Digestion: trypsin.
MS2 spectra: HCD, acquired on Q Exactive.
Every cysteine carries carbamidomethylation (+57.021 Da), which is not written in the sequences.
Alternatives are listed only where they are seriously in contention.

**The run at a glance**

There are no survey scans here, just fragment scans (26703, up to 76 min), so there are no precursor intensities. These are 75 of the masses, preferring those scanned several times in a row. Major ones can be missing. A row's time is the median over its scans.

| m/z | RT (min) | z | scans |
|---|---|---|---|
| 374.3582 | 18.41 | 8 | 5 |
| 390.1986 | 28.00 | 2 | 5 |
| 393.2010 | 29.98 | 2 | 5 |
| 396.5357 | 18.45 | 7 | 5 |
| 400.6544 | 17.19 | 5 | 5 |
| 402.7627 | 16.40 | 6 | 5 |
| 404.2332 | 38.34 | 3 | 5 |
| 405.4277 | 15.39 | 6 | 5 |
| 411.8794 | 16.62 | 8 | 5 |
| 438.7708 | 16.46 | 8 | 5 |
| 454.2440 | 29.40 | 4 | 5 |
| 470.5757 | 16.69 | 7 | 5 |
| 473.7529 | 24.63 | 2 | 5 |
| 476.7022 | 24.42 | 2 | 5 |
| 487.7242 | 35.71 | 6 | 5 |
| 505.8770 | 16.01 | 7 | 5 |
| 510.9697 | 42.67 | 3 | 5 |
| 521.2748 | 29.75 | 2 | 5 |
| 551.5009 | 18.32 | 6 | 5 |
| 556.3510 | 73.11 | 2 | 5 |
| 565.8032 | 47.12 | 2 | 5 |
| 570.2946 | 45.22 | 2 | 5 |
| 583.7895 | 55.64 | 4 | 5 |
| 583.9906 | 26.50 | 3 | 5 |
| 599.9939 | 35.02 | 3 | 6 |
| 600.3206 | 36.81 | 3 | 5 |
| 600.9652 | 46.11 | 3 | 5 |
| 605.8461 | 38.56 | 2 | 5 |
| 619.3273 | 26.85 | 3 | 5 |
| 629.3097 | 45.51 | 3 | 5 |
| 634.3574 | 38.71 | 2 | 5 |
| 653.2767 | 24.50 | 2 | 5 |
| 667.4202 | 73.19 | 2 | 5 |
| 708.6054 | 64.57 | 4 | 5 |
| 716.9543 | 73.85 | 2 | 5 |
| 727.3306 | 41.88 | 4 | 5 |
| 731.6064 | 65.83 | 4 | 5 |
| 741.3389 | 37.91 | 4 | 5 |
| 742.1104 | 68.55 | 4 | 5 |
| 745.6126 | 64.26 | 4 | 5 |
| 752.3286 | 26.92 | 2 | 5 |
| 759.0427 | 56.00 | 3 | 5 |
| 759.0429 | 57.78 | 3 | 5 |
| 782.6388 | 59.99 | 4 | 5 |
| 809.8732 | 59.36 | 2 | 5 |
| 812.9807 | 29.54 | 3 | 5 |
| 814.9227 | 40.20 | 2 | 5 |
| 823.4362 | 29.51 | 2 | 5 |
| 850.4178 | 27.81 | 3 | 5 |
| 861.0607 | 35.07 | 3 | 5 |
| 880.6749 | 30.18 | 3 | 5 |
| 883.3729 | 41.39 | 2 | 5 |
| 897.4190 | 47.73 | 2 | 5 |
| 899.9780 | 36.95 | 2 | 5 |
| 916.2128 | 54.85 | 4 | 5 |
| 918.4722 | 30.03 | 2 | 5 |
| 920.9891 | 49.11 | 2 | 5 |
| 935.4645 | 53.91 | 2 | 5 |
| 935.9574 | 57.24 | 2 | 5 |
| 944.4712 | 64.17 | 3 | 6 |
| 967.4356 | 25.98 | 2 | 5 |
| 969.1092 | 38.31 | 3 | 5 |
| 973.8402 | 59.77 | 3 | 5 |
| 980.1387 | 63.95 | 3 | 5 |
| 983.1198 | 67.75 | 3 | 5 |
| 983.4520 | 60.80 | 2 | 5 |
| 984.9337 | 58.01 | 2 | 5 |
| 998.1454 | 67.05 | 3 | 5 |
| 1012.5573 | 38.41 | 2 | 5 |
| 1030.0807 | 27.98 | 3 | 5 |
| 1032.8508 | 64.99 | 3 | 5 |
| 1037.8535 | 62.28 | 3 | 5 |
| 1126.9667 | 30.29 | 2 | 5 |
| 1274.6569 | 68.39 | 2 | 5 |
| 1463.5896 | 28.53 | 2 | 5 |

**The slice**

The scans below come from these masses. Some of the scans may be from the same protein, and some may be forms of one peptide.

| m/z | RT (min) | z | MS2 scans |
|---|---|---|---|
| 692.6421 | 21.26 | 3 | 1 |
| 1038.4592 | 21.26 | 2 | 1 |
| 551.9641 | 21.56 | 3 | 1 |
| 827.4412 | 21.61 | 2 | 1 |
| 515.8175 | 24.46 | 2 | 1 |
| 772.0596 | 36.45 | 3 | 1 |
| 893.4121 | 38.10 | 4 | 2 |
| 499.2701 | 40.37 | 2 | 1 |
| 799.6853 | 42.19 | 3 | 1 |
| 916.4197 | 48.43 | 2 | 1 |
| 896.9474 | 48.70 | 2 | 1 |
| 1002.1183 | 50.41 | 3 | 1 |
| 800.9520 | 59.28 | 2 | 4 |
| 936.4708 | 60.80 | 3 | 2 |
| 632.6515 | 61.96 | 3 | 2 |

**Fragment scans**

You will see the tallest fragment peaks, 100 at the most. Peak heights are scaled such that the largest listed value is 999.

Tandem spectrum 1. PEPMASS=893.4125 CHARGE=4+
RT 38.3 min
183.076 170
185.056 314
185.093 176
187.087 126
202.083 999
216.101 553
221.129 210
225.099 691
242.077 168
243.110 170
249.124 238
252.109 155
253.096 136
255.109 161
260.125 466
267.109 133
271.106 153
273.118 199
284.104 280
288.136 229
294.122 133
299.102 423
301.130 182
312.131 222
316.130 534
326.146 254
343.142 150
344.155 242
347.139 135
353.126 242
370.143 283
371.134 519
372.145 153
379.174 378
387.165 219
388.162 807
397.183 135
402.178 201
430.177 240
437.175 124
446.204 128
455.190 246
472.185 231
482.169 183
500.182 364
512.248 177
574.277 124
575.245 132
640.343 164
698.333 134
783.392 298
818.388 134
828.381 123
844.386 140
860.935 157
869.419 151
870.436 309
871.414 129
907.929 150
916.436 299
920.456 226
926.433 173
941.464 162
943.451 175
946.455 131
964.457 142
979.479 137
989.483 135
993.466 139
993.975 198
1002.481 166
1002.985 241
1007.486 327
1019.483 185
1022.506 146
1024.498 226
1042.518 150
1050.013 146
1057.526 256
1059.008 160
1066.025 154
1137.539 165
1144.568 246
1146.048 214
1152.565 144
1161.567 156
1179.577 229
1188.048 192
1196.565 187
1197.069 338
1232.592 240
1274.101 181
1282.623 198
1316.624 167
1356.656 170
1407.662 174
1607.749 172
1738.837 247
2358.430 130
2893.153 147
Proposed peptides:
1. SNWEAGNTFTCSVLHEGLHNHHTEKSLSHSPG, 90%
Matched peaks:
260.125: y3
397.183: y4
941.464: y9
1042.518: y10
1179.577: y11
1316.624: y12
869.419: y16 2+
1002.481: y18 2+
1059.008: y19 2+
1282.623: y23 2+
202.083: b2
388.162: b3
379.174: y4-H2O
1024.498: y10-H2O
1161.567: y11-H2O
993.466: y18-H2O 2+
993.975: y18-NH3 2+
1050.013: y19-H2O 2+
1274.101: y23-NH3 2+
185.056: b2-NH3
371.134: b3-NH3
500.182: b4-NH3
243.110: int AGN
255.109: int GNT-H2O
273.118: int GNT
294.122: int SHS-H2O
312.131: int SHS
344.155: int AGNT
347.139: int CSV
387.165: int WEA
1002.985: y18 2+ iso1

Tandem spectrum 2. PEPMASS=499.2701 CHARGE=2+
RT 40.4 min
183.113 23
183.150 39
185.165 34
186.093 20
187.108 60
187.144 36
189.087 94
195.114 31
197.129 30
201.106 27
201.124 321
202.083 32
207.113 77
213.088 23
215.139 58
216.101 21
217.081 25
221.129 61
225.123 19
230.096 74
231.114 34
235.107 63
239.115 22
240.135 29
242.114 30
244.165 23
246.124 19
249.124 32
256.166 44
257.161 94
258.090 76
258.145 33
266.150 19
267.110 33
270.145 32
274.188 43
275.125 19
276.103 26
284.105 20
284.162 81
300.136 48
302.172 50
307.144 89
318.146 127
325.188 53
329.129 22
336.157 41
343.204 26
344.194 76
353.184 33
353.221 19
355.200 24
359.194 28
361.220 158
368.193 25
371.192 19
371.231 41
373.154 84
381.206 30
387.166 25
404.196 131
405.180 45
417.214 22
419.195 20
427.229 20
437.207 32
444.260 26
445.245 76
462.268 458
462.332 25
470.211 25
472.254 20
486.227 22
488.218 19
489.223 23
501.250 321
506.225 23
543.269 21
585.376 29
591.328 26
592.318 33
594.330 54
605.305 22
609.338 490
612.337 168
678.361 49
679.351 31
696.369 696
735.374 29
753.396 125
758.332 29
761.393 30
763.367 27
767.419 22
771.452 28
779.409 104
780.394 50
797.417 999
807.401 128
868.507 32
Proposed peptides:
1. SLTSFTSVR, 99%
Protein: Inactive rhomboid protein 2 (RHBDF2, Q6PJF5)
Matched peaks:
274.188: y2
361.220: y3
462.268: y4
609.338: y5
696.369: y6
797.417: y7
201.124: b2
302.172: b3
257.161: y2-NH3
344.194: y3-NH3
444.260: y4-H2O
445.245: y4-NH3
591.328: y5-H2O
678.361: y6-H2O
779.409: y7-H2O
780.394: y7-NH3
183.113: b2-H2O
284.162: b3-H2O
371.192: b4-H2O
187.108: int SV
187.144: int LT-CO
189.087: int TS
197.129: int LT-H2O
207.113: int SF-CO
215.139: int LT
221.129: int FT-CO
231.114: int FT-H2O
235.107: int SF
249.124: int FT
318.146: int TSF-H2O
336.157: int TSF
437.207: int TSFT

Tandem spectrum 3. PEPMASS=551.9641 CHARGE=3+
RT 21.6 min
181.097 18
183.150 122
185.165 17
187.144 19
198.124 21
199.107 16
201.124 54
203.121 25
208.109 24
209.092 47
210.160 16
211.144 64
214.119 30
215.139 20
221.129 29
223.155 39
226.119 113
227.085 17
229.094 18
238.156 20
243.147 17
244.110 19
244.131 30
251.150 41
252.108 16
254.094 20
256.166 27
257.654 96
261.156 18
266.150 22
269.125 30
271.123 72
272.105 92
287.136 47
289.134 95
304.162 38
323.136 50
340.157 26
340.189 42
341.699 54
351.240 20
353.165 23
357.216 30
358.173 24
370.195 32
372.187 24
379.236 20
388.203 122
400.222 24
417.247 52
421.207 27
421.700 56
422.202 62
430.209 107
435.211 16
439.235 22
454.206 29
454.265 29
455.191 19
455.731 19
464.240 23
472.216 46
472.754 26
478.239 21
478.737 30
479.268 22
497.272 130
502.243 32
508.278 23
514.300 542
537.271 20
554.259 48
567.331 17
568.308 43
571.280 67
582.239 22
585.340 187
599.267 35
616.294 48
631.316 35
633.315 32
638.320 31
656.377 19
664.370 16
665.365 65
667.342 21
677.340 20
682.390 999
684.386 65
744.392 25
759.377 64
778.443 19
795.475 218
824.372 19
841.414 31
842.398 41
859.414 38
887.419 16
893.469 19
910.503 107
Proposed peptides:
1. CKVNNKDLPAPIER, 99%
Matched peaks:
304.162: y2
417.247: y3
514.300: y4
257.654: y4 2+
585.340: y5
682.390: y6
341.699: y6 2+
795.475: y7
910.503: y8
289.134: b2
388.203: b3
502.243: b4
616.294: b5
859.414: b7
430.209: b7 2+
287.136: y2-NH3
400.222: y3-NH3
497.272: y4-NH3
567.331: y5-H2O
568.308: y5-NH3
665.365: y6-NH3
778.443: y7-NH3
893.469: y8-NH3
271.123: b2-H2O
272.105: b2-NH3
370.195: b3-H2O
599.267: b5-NH3
421.207: b7-H2O 2+
421.700: b7-NH3 2+
478.239: b8-NH3 2+
183.150: int LP-CO
211.144: int LP
214.119: int VN
229.094: int NN
243.147: int NK
244.131: int KD
266.150: int PAP
340.189: int PIE
357.216: int KDL
358.173: int NKD
379.236: int LPAP
454.265: int KDLP
472.216: int NNKD
508.278: int PAPIE

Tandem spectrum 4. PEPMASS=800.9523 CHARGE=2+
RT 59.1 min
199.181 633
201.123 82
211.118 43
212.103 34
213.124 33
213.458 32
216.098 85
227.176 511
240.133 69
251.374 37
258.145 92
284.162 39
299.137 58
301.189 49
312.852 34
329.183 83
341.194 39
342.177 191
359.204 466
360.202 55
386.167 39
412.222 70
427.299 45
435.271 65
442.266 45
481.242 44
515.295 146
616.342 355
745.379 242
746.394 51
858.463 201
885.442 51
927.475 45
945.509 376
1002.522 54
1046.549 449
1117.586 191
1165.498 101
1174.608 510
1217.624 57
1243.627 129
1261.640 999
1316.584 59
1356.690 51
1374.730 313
Proposed peptides:
1. LLISGATSLETGVPSR, 99%
Matched peaks:
359.204: y3
515.295: y5
616.342: y6
745.379: y7
858.463: y8
945.509: y9
1046.549: y10
1117.586: y11
1174.608: y12
1261.640: y13
1374.730: y14
227.176: b2
341.194: y3-H2O
342.177: y3-NH3
1243.627: y13-H2O
199.181: a2
201.123: int IS
216.098: int SGA
240.133: int ISG-H2O
258.145: int ISG
284.162: int VPS
329.183: int ISGA

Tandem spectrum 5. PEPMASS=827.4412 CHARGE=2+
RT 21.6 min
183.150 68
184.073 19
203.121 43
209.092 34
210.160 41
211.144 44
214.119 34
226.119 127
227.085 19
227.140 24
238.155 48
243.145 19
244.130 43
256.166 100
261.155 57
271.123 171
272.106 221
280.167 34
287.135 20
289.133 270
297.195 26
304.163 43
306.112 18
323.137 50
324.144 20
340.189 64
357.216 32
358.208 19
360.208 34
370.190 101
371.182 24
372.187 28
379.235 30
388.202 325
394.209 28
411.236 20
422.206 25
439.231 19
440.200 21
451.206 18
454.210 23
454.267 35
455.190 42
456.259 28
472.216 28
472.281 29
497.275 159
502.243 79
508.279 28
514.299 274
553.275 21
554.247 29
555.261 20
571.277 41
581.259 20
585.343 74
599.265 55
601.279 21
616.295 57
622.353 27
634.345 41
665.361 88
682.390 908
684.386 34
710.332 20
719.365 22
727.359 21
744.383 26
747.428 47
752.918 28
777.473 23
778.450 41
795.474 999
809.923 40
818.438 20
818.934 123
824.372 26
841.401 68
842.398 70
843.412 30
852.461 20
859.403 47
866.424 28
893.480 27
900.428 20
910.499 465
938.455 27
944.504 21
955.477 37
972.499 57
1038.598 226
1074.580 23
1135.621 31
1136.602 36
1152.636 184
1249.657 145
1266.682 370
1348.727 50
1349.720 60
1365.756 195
The same neutral mass as scan 3, at another charge and at about the same time. Recurring here: that scan's b5, b7, y2, y4, y5, y6, y7 and y8.
Proposed peptides:
1. CKVNNKDLPAPIER, 99%
Matched peaks:
304.163: y2
514.299: y4
585.343: y5
682.390: y6
795.474: y7
910.499: y8
1038.598: y9
1152.636: y10
1266.682: y11
1365.756: y12
747.428: y13 2+
289.133: b2
388.202: b3
502.243: b4
616.295: b5
744.383: b6
859.403: b7
972.499: b8
287.135: y2-NH3
497.275: y4-NH3
665.361: y6-NH3
777.473: y7-H2O
778.450: y7-NH3
893.480: y8-NH3
1135.621: y10-NH3
1249.657: y11-NH3
1348.727: y12-NH3
271.123: b2-H2O
272.106: b2-NH3
370.190: b3-H2O
599.265: b5-NH3
727.359: b6-NH3
841.401: b7-H2O
955.477: b8-NH3
360.208: a3
944.504: a8
818.438: p-H2O 2+
818.934: p-NH3 2+
183.150: int LP-CO
211.144: int LP
214.119: int VN
243.145: int NK
244.130: int KD
340.189: int PIE
357.216: int KDL
379.235: int LPAP
454.267: int KDLP
456.259: int KVNN
472.216: int NNKD
508.279: int PAPIE
842.398: b7-H2O iso1
1349.720: y12-NH3 iso1

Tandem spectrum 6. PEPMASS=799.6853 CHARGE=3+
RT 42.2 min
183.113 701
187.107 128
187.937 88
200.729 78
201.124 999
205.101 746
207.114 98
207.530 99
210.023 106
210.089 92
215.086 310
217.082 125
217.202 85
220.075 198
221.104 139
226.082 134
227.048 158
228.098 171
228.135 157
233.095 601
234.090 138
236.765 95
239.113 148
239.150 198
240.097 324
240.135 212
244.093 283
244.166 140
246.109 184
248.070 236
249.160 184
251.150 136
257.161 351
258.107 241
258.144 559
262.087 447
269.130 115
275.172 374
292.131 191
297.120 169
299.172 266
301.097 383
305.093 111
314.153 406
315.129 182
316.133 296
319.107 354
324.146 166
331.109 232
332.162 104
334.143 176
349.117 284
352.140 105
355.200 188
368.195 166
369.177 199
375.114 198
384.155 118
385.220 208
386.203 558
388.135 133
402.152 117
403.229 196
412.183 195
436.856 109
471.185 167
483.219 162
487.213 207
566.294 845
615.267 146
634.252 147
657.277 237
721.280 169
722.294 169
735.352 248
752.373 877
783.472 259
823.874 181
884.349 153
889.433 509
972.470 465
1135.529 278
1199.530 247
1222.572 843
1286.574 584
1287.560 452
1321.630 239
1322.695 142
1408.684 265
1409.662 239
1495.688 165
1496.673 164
Proposed peptides:
1. VTMTCSASSSVSYM[Oxidation]HWYQQK, 99%
Matched peaks:
275.172: y2
403.229: y3
566.294: y4
752.373: y5
889.433: y6
1199.530: y8
1286.574: y9
823.874: y13 2+
201.124: b2
332.162: b3
257.161: y2-H2O
258.144: y2-NH3
385.220: y3-H2O
386.203: y3-NH3
735.352: y5-NH3
972.470: y7-CH4SO
1135.529: y8-CH4SO
1222.572: y9-CH4SO
1321.630: y10-CH4SO
183.113: b2-H2O
314.153: b3-H2O
228.098: int SAS-H2O
246.109: int SAS
301.097: int CSA-H2O
316.133: int TMT-H2O
319.107: int CSA
331.109: int TCS-H2O
334.143: int TMT
349.117: int TCS
471.185: int M[Oxidation]HW
487.213: int HWY
615.267: int HWYQ

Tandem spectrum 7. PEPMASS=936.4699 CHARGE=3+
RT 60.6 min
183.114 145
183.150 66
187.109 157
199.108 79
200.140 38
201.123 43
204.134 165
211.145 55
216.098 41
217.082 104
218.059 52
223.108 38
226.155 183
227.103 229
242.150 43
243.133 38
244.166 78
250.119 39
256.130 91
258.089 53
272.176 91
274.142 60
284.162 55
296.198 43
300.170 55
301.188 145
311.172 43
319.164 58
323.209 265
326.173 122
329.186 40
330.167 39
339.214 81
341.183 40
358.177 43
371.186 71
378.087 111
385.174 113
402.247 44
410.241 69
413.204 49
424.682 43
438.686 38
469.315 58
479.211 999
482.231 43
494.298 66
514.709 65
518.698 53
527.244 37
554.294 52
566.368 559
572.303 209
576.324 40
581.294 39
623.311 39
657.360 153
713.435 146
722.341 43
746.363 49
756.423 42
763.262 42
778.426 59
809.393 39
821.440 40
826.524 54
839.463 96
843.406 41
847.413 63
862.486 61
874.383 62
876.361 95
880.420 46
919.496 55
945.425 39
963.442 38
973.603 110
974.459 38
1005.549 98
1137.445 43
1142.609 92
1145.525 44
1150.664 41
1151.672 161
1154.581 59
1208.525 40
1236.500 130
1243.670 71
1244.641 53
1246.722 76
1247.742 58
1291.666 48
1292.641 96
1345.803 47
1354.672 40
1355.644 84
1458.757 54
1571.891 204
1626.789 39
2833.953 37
Proposed peptides:
1. CGCKPCICTVPEVSSVFIFPPKPK, 99%
Matched peaks:
244.166: y2
469.315: y4
566.368: y5
713.435: y6
826.524: y7
973.603: y8
1246.722: y11
1345.803: y12
1571.891: y14
218.059: b2
378.087: b3
763.262: b6
876.361: b7
438.686: b7 2+
518.698: b8 2+
1137.445: b9
1236.500: b10
226.155: y2-H2O
1142.609: y20-H2O 2+
256.130: int VSS-H2O
274.142: int VSS
323.209: int PPK
326.173: int VPE
413.204: int PEVS

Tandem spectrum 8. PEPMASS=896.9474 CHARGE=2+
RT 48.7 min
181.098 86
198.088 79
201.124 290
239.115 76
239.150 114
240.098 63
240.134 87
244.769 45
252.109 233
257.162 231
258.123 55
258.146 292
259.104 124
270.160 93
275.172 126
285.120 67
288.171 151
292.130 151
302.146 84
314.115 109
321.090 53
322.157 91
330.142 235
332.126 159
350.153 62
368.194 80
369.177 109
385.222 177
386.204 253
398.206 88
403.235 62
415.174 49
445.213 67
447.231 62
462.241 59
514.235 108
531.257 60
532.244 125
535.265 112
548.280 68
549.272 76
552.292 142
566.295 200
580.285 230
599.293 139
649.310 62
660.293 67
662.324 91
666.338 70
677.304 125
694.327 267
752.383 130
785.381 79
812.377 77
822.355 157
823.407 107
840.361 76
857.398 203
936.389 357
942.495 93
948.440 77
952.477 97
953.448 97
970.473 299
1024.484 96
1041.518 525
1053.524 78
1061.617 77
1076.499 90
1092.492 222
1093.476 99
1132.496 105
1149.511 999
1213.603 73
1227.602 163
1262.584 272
Proposed peptides:
1. ASGNIHNYLAWYQQK, 99%
Matched peaks:
275.172: y2
403.235: y3
566.295: y4
752.383: y5
823.407: y6
1213.603: y9
330.142: b4
580.285: b6
694.327: b7
857.398: b8
970.473: b9
1041.518: b10
1227.602: b11
257.162: y2-H2O
258.146: y2-NH3
385.222: y3-H2O
386.204: y3-NH3
549.272: y4-NH3
198.088: b3-H2O
677.304: b7-NH3
840.361: b8-NH3
952.477: b9-H2O
953.448: b9-NH3
1024.484: b10-NH3
302.146: a4
552.292: a6
666.338: a7
259.104: int SGN
415.174: int HNY

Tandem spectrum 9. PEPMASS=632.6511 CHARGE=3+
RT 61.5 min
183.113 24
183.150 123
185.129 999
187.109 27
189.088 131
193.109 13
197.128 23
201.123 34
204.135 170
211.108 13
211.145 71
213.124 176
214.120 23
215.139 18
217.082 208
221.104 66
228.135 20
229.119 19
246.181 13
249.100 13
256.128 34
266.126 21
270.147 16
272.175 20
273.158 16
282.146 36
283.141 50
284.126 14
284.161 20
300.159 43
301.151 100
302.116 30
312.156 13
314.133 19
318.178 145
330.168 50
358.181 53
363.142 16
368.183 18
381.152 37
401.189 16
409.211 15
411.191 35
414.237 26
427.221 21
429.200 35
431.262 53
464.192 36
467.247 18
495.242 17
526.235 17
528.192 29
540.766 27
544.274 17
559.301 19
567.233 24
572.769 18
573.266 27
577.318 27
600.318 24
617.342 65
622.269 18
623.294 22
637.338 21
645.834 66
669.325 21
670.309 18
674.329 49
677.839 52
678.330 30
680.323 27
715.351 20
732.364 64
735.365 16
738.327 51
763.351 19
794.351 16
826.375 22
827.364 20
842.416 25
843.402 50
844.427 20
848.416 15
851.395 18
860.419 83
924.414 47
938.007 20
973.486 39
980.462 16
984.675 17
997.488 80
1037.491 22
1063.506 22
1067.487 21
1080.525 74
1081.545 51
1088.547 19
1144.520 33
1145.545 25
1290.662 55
Proposed peptides:
1. [Delta:H(2)C(2)]-SVSELPIM[Oxidation]HQDWLNGK, 85%
Matched peaks:
204.135: y2
318.178: y3
431.262: y4
617.342: y5
732.364: y6
860.419: y7
997.488: y8
1144.520: y9
572.769: y9 2+
677.839: y11 2+
842.416: y14 2+
213.124: b2
300.159: b3
429.200: b4
187.109: y2-NH3
301.151: y3-NH3
414.237: y4-NH3
600.318: y5-NH3
715.351: y6-NH3
843.402: y7-NH3
980.462: y8-NH3
1080.525: y9-CH4SO
540.766: y9-CH4SO 2+
1290.662: y11-CH4SO
645.834: y11-CH4SO 2+
669.325: y11-NH3 2+
282.146: b3-H2O
411.191: b4-H2O
185.129: a2
183.150: int LP-CO
189.088: int SE-CO
211.145: int LP
217.082: int SE
228.135: int LN
266.126: int HQ
302.116: int DW
312.156: int SEL-H2O
330.168: int SEL
358.181: int PIM[Oxidation]
381.152: int HQD
427.221: int SELP
495.242: int PIM[Oxidation]H
528.192: int M[Oxidation]HQD
567.233: int HQDW
623.294: int PIM[Oxidation]HQ
738.327: int PIM[Oxidation]HQD

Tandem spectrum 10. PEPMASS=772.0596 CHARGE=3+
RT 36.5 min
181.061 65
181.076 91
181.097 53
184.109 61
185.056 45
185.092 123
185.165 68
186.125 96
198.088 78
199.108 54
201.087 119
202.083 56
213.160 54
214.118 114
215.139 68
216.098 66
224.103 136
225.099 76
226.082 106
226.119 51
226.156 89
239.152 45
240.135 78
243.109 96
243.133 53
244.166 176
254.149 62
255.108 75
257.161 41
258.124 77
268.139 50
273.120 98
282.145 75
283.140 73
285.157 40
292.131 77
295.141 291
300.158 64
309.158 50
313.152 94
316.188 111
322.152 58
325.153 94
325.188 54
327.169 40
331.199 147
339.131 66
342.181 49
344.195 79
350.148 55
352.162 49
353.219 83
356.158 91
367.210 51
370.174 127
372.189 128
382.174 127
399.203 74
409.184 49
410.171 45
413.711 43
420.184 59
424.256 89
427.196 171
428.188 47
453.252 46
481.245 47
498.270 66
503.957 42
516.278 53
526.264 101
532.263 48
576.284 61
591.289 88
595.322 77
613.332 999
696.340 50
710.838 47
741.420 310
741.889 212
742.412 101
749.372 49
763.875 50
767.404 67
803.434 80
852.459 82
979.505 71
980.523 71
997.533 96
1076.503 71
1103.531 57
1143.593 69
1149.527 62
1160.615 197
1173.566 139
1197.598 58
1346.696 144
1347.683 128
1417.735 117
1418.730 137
Proposed peptides:
1. [Delta:H(2)C(2)]-ASQNVGTNVAWYQQKPGQSPK, 85%
Matched peaks:
244.166: y2
331.199: y3
516.278: y5
613.332: y6
741.420: y7
997.533: y9
1160.615: y10
1346.696: y11
1417.735: y12
185.092: b2
313.152: b3
427.196: b4
526.264: b5
226.156: y2-H2O
498.270: y5-H2O
595.322: y6-H2O
852.459: y8-NH3
980.523: y9-NH3
1143.593: y10-NH3
295.141: b3-H2O
409.184: b4-H2O
410.171: b4-NH3
285.157: a3
255.108: int GTN-H2O
273.120: int GTN
283.140: int PGQ
342.181: int QNV
370.174: int PGQS
372.189: int NVGT
1418.730: y12 iso1

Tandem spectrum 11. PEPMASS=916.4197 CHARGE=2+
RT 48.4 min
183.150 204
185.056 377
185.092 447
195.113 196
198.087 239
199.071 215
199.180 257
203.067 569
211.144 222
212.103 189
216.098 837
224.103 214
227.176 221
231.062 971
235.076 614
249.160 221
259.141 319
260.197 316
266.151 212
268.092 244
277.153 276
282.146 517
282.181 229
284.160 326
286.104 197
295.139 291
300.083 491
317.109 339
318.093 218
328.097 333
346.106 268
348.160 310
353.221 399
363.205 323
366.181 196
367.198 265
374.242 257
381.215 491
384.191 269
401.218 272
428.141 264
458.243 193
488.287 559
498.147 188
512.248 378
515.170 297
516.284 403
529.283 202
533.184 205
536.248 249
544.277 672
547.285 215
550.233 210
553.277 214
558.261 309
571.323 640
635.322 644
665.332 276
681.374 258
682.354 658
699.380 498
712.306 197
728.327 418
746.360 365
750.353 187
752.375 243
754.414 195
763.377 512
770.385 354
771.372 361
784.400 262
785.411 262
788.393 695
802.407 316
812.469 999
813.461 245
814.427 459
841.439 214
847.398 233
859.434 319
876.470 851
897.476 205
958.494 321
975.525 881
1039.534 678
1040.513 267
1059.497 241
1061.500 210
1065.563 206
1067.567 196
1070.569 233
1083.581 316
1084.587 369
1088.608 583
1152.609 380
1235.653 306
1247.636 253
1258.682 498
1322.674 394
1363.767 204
Proposed peptides:
1. DDSQSM[Oxidation]LYLQM[Oxidation]NNLK, 99%
Matched peaks:
260.197: y2
374.242: y3
488.287: y4
635.322: y5
763.377: y6
876.470: y7
1039.534: y8
1152.609: y9
231.062: b2
318.093: b3
533.184: b5
571.323: y5-CH4SO
699.380: y6-CH4SO
746.360: y6-NH3
812.469: y7-CH4SO
859.434: y7-NH3
975.525: y8-CH4SO
1088.608: y9-CH4SO
1235.653: y10-CH4SO
1322.674: y11-CH4SO
300.083: b3-H2O
428.141: b4-H2O
515.170: b5-H2O
203.067: a2
348.160: int SM[Oxidation]L

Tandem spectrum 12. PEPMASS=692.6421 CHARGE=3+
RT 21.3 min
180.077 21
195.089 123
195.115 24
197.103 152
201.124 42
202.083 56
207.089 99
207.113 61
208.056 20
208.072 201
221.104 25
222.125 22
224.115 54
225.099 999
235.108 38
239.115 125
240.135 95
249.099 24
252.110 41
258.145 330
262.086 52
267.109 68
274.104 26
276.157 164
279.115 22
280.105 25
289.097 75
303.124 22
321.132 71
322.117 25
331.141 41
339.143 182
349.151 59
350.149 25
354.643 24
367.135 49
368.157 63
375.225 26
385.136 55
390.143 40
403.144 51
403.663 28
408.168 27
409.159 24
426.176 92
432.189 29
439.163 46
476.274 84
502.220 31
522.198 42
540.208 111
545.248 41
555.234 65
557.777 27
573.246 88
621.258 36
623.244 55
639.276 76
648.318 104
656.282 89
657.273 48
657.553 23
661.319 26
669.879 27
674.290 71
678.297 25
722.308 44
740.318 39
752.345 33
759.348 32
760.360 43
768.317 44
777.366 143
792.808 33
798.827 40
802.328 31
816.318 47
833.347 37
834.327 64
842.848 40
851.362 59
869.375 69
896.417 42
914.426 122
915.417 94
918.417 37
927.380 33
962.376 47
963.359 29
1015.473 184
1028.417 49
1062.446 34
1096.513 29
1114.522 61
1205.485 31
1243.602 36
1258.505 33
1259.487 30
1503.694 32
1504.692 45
Proposed peptides:
1. SHNSFTCQVTHEGDTVEK, 99%
Matched peaks:
276.157: y2
375.225: y3
476.274: y4
648.318: y6
777.366: y7
914.426: y8
1015.473: y9
1114.522: y10
557.777: y10 2+
1503.694: y13
752.345: y13 2+
225.099: b2
339.143: b3
426.176: b4
573.246: b5
674.290: b6
834.327: b7
962.376: b8
851.362: b15 2+
258.145: y2-H2O
759.348: y7-H2O
896.417: y8-H2O
1096.513: y10-H2O
207.089: b2-H2O
321.132: b3-H2O
322.117: b3-NH3
408.168: b4-H2O
555.234: b5-H2O
656.282: b6-H2O
657.273: b6-NH3
816.318: b7-H2O
842.848: b15-NH3 2+
197.103: a2
545.248: a5
201.124: int VT
202.083: int NS
207.113: int SF-CO
221.104: int TH-H2O
224.115: int HN-CO
235.108: int SF
239.115: int TH
249.099: int HE-H2O
252.110: int HN
262.086: int TC
267.109: int HE
274.104: int GDT
289.097: int CQ
331.141: int NSF-H2O
349.151: int NSF
350.149: int THE-H2O
368.157: int THE
390.143: int TCQ
409.159: int FTC
1504.692: y13 iso1

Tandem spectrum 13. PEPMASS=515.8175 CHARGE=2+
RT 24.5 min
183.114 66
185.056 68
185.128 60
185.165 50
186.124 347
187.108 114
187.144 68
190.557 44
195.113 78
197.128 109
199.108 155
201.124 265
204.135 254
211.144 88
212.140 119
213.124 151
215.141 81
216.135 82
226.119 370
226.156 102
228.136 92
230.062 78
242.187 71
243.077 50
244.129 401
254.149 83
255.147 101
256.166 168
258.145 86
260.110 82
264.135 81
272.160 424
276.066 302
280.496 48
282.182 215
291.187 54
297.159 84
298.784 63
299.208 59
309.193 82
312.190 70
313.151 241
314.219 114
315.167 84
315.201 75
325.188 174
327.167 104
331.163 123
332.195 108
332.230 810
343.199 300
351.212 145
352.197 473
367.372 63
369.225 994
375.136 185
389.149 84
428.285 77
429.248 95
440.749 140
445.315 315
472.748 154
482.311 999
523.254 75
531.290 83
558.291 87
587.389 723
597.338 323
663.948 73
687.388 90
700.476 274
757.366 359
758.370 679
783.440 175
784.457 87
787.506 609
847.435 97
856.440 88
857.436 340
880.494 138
Proposed peptides:
1. TSAAIAALKGK, 95%
Matched peaks:
204.135: y2
332.230: y3
445.315: y4
587.389: y6
700.476: y7
331.163: b4
186.124: y2-H2O
187.108: y2-NH3
314.219: y3-H2O
315.201: y3-NH3
428.285: y4-NH3
313.151: b4-H2O
Apparently also in the isolation window: TAVCDIPPR (2+), giving b3 272.160, y3 369.225, y4 482.311, y5 597.338, y6 757.366, y7 856.440

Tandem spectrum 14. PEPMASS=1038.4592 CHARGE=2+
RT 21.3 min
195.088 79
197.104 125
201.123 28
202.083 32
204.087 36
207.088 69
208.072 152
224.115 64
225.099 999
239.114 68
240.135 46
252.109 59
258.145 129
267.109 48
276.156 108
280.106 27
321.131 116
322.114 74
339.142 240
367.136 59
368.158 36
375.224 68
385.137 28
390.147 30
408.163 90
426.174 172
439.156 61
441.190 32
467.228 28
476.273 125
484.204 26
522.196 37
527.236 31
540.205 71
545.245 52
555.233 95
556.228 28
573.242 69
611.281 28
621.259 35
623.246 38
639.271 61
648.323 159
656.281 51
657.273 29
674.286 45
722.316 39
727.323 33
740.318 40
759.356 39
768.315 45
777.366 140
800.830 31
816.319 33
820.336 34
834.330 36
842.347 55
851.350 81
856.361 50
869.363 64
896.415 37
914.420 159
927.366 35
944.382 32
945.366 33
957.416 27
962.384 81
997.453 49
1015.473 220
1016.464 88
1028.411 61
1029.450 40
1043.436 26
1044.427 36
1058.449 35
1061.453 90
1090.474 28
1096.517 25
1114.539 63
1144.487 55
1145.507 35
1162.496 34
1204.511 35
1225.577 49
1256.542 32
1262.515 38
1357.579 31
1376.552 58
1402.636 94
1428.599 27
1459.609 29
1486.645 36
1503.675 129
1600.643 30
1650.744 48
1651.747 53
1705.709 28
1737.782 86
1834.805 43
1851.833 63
Same neutral mass as scan 12, in a different charge state and at about the same time. Shared peaks include scan 12's y3, y4, y6, y7, y8, y9, y10 and y13.
Proposed peptides:
1. SHNSFTCQVTHEGDTVEK, 99%
Matched peaks:
276.156: y2
375.224: y3
476.273: y4
648.323: y6
777.366: y7
914.420: y8
1015.473: y9
1114.539: y10
1402.636: y12
1503.675: y13
1650.744: y14
1737.782: y15
1851.833: y16
225.099: b2
339.142: b3
426.174: b4
573.242: b5
674.286: b6
834.330: b7
962.384: b8
1061.453: b9
1162.496: b10
1428.599: b12
1600.643: b14
800.830: b14 2+
851.350: b15 2+
258.145: y2-H2O
759.356: y7-H2O
896.415: y8-H2O
997.453: y9-H2O
1096.517: y10-H2O
1225.577: y11-NH3
1486.645: y13-NH3
1834.805: y16-NH3
207.088: b2-H2O
321.131: b3-H2O
322.114: b3-NH3
408.163: b4-H2O
555.233: b5-H2O
656.281: b6-H2O
657.273: b6-NH3
816.319: b7-H2O
944.382: b8-H2O
945.366: b8-NH3
1043.436: b9-H2O
1044.427: b9-NH3
1144.487: b10-H2O
842.347: b15-H2O 2+
197.104: a2
545.245: a5
1029.450: p-H2O 2+
201.123: int VT
202.083: int NS
224.115: int HN-CO
239.114: int TH
252.109: int HN
267.109: int HE
368.158: int THE
390.147: int TCQ
439.156: int HEGD
467.228: int VTHE
1651.747: y14 iso1

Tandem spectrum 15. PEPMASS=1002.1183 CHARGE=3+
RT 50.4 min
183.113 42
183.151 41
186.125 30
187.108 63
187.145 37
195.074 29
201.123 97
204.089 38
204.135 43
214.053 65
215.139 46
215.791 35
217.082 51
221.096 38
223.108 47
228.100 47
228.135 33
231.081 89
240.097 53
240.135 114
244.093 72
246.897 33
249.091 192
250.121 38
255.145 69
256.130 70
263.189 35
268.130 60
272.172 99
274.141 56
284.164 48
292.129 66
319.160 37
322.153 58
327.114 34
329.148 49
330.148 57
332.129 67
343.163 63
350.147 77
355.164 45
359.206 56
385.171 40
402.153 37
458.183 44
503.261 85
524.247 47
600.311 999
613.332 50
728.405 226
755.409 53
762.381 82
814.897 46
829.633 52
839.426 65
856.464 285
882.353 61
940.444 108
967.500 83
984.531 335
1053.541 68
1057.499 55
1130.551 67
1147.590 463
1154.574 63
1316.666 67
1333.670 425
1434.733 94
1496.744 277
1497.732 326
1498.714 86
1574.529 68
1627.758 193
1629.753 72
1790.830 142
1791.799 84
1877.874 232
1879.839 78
Proposed peptides:
1. VTM[Oxidation]TCSASSSVSYMYWYQQKPGSSPR, 99%
Matched peaks:
272.172: y2
359.206: y3
503.261: y5
600.311: y6
728.405: y7
856.464: y8
984.531: y9
1147.590: y10
1333.670: y11
1496.744: y12
1627.758: y13
1790.830: y14
1877.874: y15
201.123: b2
255.145: y2-NH3
839.426: y8-NH3
967.500: y9-NH3
1130.551: y10-NH3
183.113: b2-H2O
284.164: b3-CH4SO
330.148: b3-H2O
187.108: int SV
221.096: int TM[Oxidation]-CO
231.081: int TM[Oxidation]-H2O
249.091: int TM[Oxidation]
256.130: int SSV-H2O
274.141: int SSV
292.129: int YQ
329.148: int PGSS

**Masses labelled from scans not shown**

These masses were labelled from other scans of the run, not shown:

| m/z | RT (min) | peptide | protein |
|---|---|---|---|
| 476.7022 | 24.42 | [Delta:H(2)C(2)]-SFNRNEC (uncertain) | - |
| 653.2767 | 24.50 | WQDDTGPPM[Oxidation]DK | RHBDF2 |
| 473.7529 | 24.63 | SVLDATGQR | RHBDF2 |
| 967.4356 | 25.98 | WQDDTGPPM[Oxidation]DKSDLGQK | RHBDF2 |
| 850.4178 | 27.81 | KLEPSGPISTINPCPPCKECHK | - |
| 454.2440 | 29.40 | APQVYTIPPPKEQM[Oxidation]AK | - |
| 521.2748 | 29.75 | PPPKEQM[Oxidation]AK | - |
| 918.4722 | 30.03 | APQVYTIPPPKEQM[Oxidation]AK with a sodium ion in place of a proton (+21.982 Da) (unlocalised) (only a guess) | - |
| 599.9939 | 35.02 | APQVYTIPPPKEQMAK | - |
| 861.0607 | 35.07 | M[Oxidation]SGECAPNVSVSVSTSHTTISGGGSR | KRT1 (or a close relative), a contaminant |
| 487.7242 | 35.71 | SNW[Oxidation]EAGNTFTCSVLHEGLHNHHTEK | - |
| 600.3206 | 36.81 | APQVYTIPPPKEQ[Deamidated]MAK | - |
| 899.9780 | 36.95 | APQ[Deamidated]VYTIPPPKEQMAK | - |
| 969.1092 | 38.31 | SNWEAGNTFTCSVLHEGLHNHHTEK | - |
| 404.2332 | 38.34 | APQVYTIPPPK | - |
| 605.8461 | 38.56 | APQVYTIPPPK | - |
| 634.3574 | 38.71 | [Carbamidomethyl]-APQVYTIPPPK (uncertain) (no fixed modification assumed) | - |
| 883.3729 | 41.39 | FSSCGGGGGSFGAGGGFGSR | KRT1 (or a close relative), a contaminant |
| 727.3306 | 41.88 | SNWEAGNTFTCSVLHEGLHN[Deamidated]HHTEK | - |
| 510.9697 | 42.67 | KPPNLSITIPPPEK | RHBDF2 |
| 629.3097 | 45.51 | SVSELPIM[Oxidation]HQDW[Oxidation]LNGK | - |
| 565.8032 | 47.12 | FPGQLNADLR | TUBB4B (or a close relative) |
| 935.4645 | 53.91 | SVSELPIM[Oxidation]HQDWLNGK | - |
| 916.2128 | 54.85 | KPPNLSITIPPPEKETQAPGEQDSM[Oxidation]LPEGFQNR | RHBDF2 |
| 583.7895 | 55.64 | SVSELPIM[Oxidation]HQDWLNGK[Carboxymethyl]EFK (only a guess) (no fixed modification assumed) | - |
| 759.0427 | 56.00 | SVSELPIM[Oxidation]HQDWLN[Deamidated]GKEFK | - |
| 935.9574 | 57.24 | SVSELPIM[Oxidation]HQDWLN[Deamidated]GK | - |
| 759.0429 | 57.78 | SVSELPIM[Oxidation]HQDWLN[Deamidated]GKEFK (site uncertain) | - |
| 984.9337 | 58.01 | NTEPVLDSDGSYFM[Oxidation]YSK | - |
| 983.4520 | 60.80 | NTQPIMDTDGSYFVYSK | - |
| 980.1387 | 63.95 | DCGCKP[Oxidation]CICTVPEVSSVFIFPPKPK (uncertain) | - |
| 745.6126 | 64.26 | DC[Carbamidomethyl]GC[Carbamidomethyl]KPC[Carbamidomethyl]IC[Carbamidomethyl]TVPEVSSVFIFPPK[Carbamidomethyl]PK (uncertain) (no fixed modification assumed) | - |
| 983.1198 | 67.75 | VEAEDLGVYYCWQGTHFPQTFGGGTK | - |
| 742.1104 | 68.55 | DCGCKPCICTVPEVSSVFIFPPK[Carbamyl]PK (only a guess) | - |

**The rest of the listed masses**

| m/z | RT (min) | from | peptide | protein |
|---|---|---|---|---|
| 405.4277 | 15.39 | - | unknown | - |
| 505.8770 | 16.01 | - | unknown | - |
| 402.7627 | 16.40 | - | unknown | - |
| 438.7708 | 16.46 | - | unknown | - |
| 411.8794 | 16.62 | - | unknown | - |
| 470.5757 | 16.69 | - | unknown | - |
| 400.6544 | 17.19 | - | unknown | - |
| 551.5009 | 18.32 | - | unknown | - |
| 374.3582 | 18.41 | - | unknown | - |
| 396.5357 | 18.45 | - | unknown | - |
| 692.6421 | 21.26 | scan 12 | SHNSFTCQVTHEGDTVEK | - |
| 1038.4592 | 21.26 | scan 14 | SHNSFTCQVTHEGDTVEK | - |
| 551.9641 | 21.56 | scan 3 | CKVNNKDLPAPIER | - |
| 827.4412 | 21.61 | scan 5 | CKVNNKDLPAPIER | - |
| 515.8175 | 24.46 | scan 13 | TSAAIAALKGK | - |
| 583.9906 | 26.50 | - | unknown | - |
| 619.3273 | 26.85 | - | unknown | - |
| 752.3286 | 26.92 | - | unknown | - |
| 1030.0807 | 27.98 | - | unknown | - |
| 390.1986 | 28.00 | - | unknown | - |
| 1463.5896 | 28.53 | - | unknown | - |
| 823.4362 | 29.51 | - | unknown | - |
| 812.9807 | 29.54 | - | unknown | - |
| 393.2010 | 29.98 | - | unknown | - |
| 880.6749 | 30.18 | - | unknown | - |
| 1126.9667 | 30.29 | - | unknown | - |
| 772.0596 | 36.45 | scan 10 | [Delta:H(2)C(2)]-ASQNVGTNVAWYQQKPGQSPK | - |
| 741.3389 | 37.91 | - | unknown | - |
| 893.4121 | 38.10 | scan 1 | SNWEAGNTFTCSVLHEGLHNHHTEKSLSHSPG | - |
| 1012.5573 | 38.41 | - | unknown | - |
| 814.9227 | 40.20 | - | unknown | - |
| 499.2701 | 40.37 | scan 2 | SLTSFTSVR | RHBDF2 |
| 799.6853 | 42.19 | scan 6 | VTMTCSASSSVSYM[Oxidation]HWYQQK | - |
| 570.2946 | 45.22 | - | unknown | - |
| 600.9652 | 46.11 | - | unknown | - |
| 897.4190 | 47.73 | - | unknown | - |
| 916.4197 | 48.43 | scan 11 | DDSQSM[Oxidation]LYLQM[Oxidation]NNLK | - |
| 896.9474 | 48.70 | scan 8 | ASGNIHNYLAWYQQK | - |
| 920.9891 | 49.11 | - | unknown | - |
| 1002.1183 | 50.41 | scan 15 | VTM[Oxidation]TCSASSSVSYMYWYQQKPGSSPR | - |
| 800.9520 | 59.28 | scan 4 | LLISGATSLETGVPSR | - |
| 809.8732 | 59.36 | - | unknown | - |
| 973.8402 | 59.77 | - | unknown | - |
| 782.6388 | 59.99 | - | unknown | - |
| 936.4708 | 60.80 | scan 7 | CGCKPCICTVPEVSSVFIFPPKPK | - |
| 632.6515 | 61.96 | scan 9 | [Delta:H(2)C(2)]-SVSELPIM[Oxidation]HQDWLNGK | - |
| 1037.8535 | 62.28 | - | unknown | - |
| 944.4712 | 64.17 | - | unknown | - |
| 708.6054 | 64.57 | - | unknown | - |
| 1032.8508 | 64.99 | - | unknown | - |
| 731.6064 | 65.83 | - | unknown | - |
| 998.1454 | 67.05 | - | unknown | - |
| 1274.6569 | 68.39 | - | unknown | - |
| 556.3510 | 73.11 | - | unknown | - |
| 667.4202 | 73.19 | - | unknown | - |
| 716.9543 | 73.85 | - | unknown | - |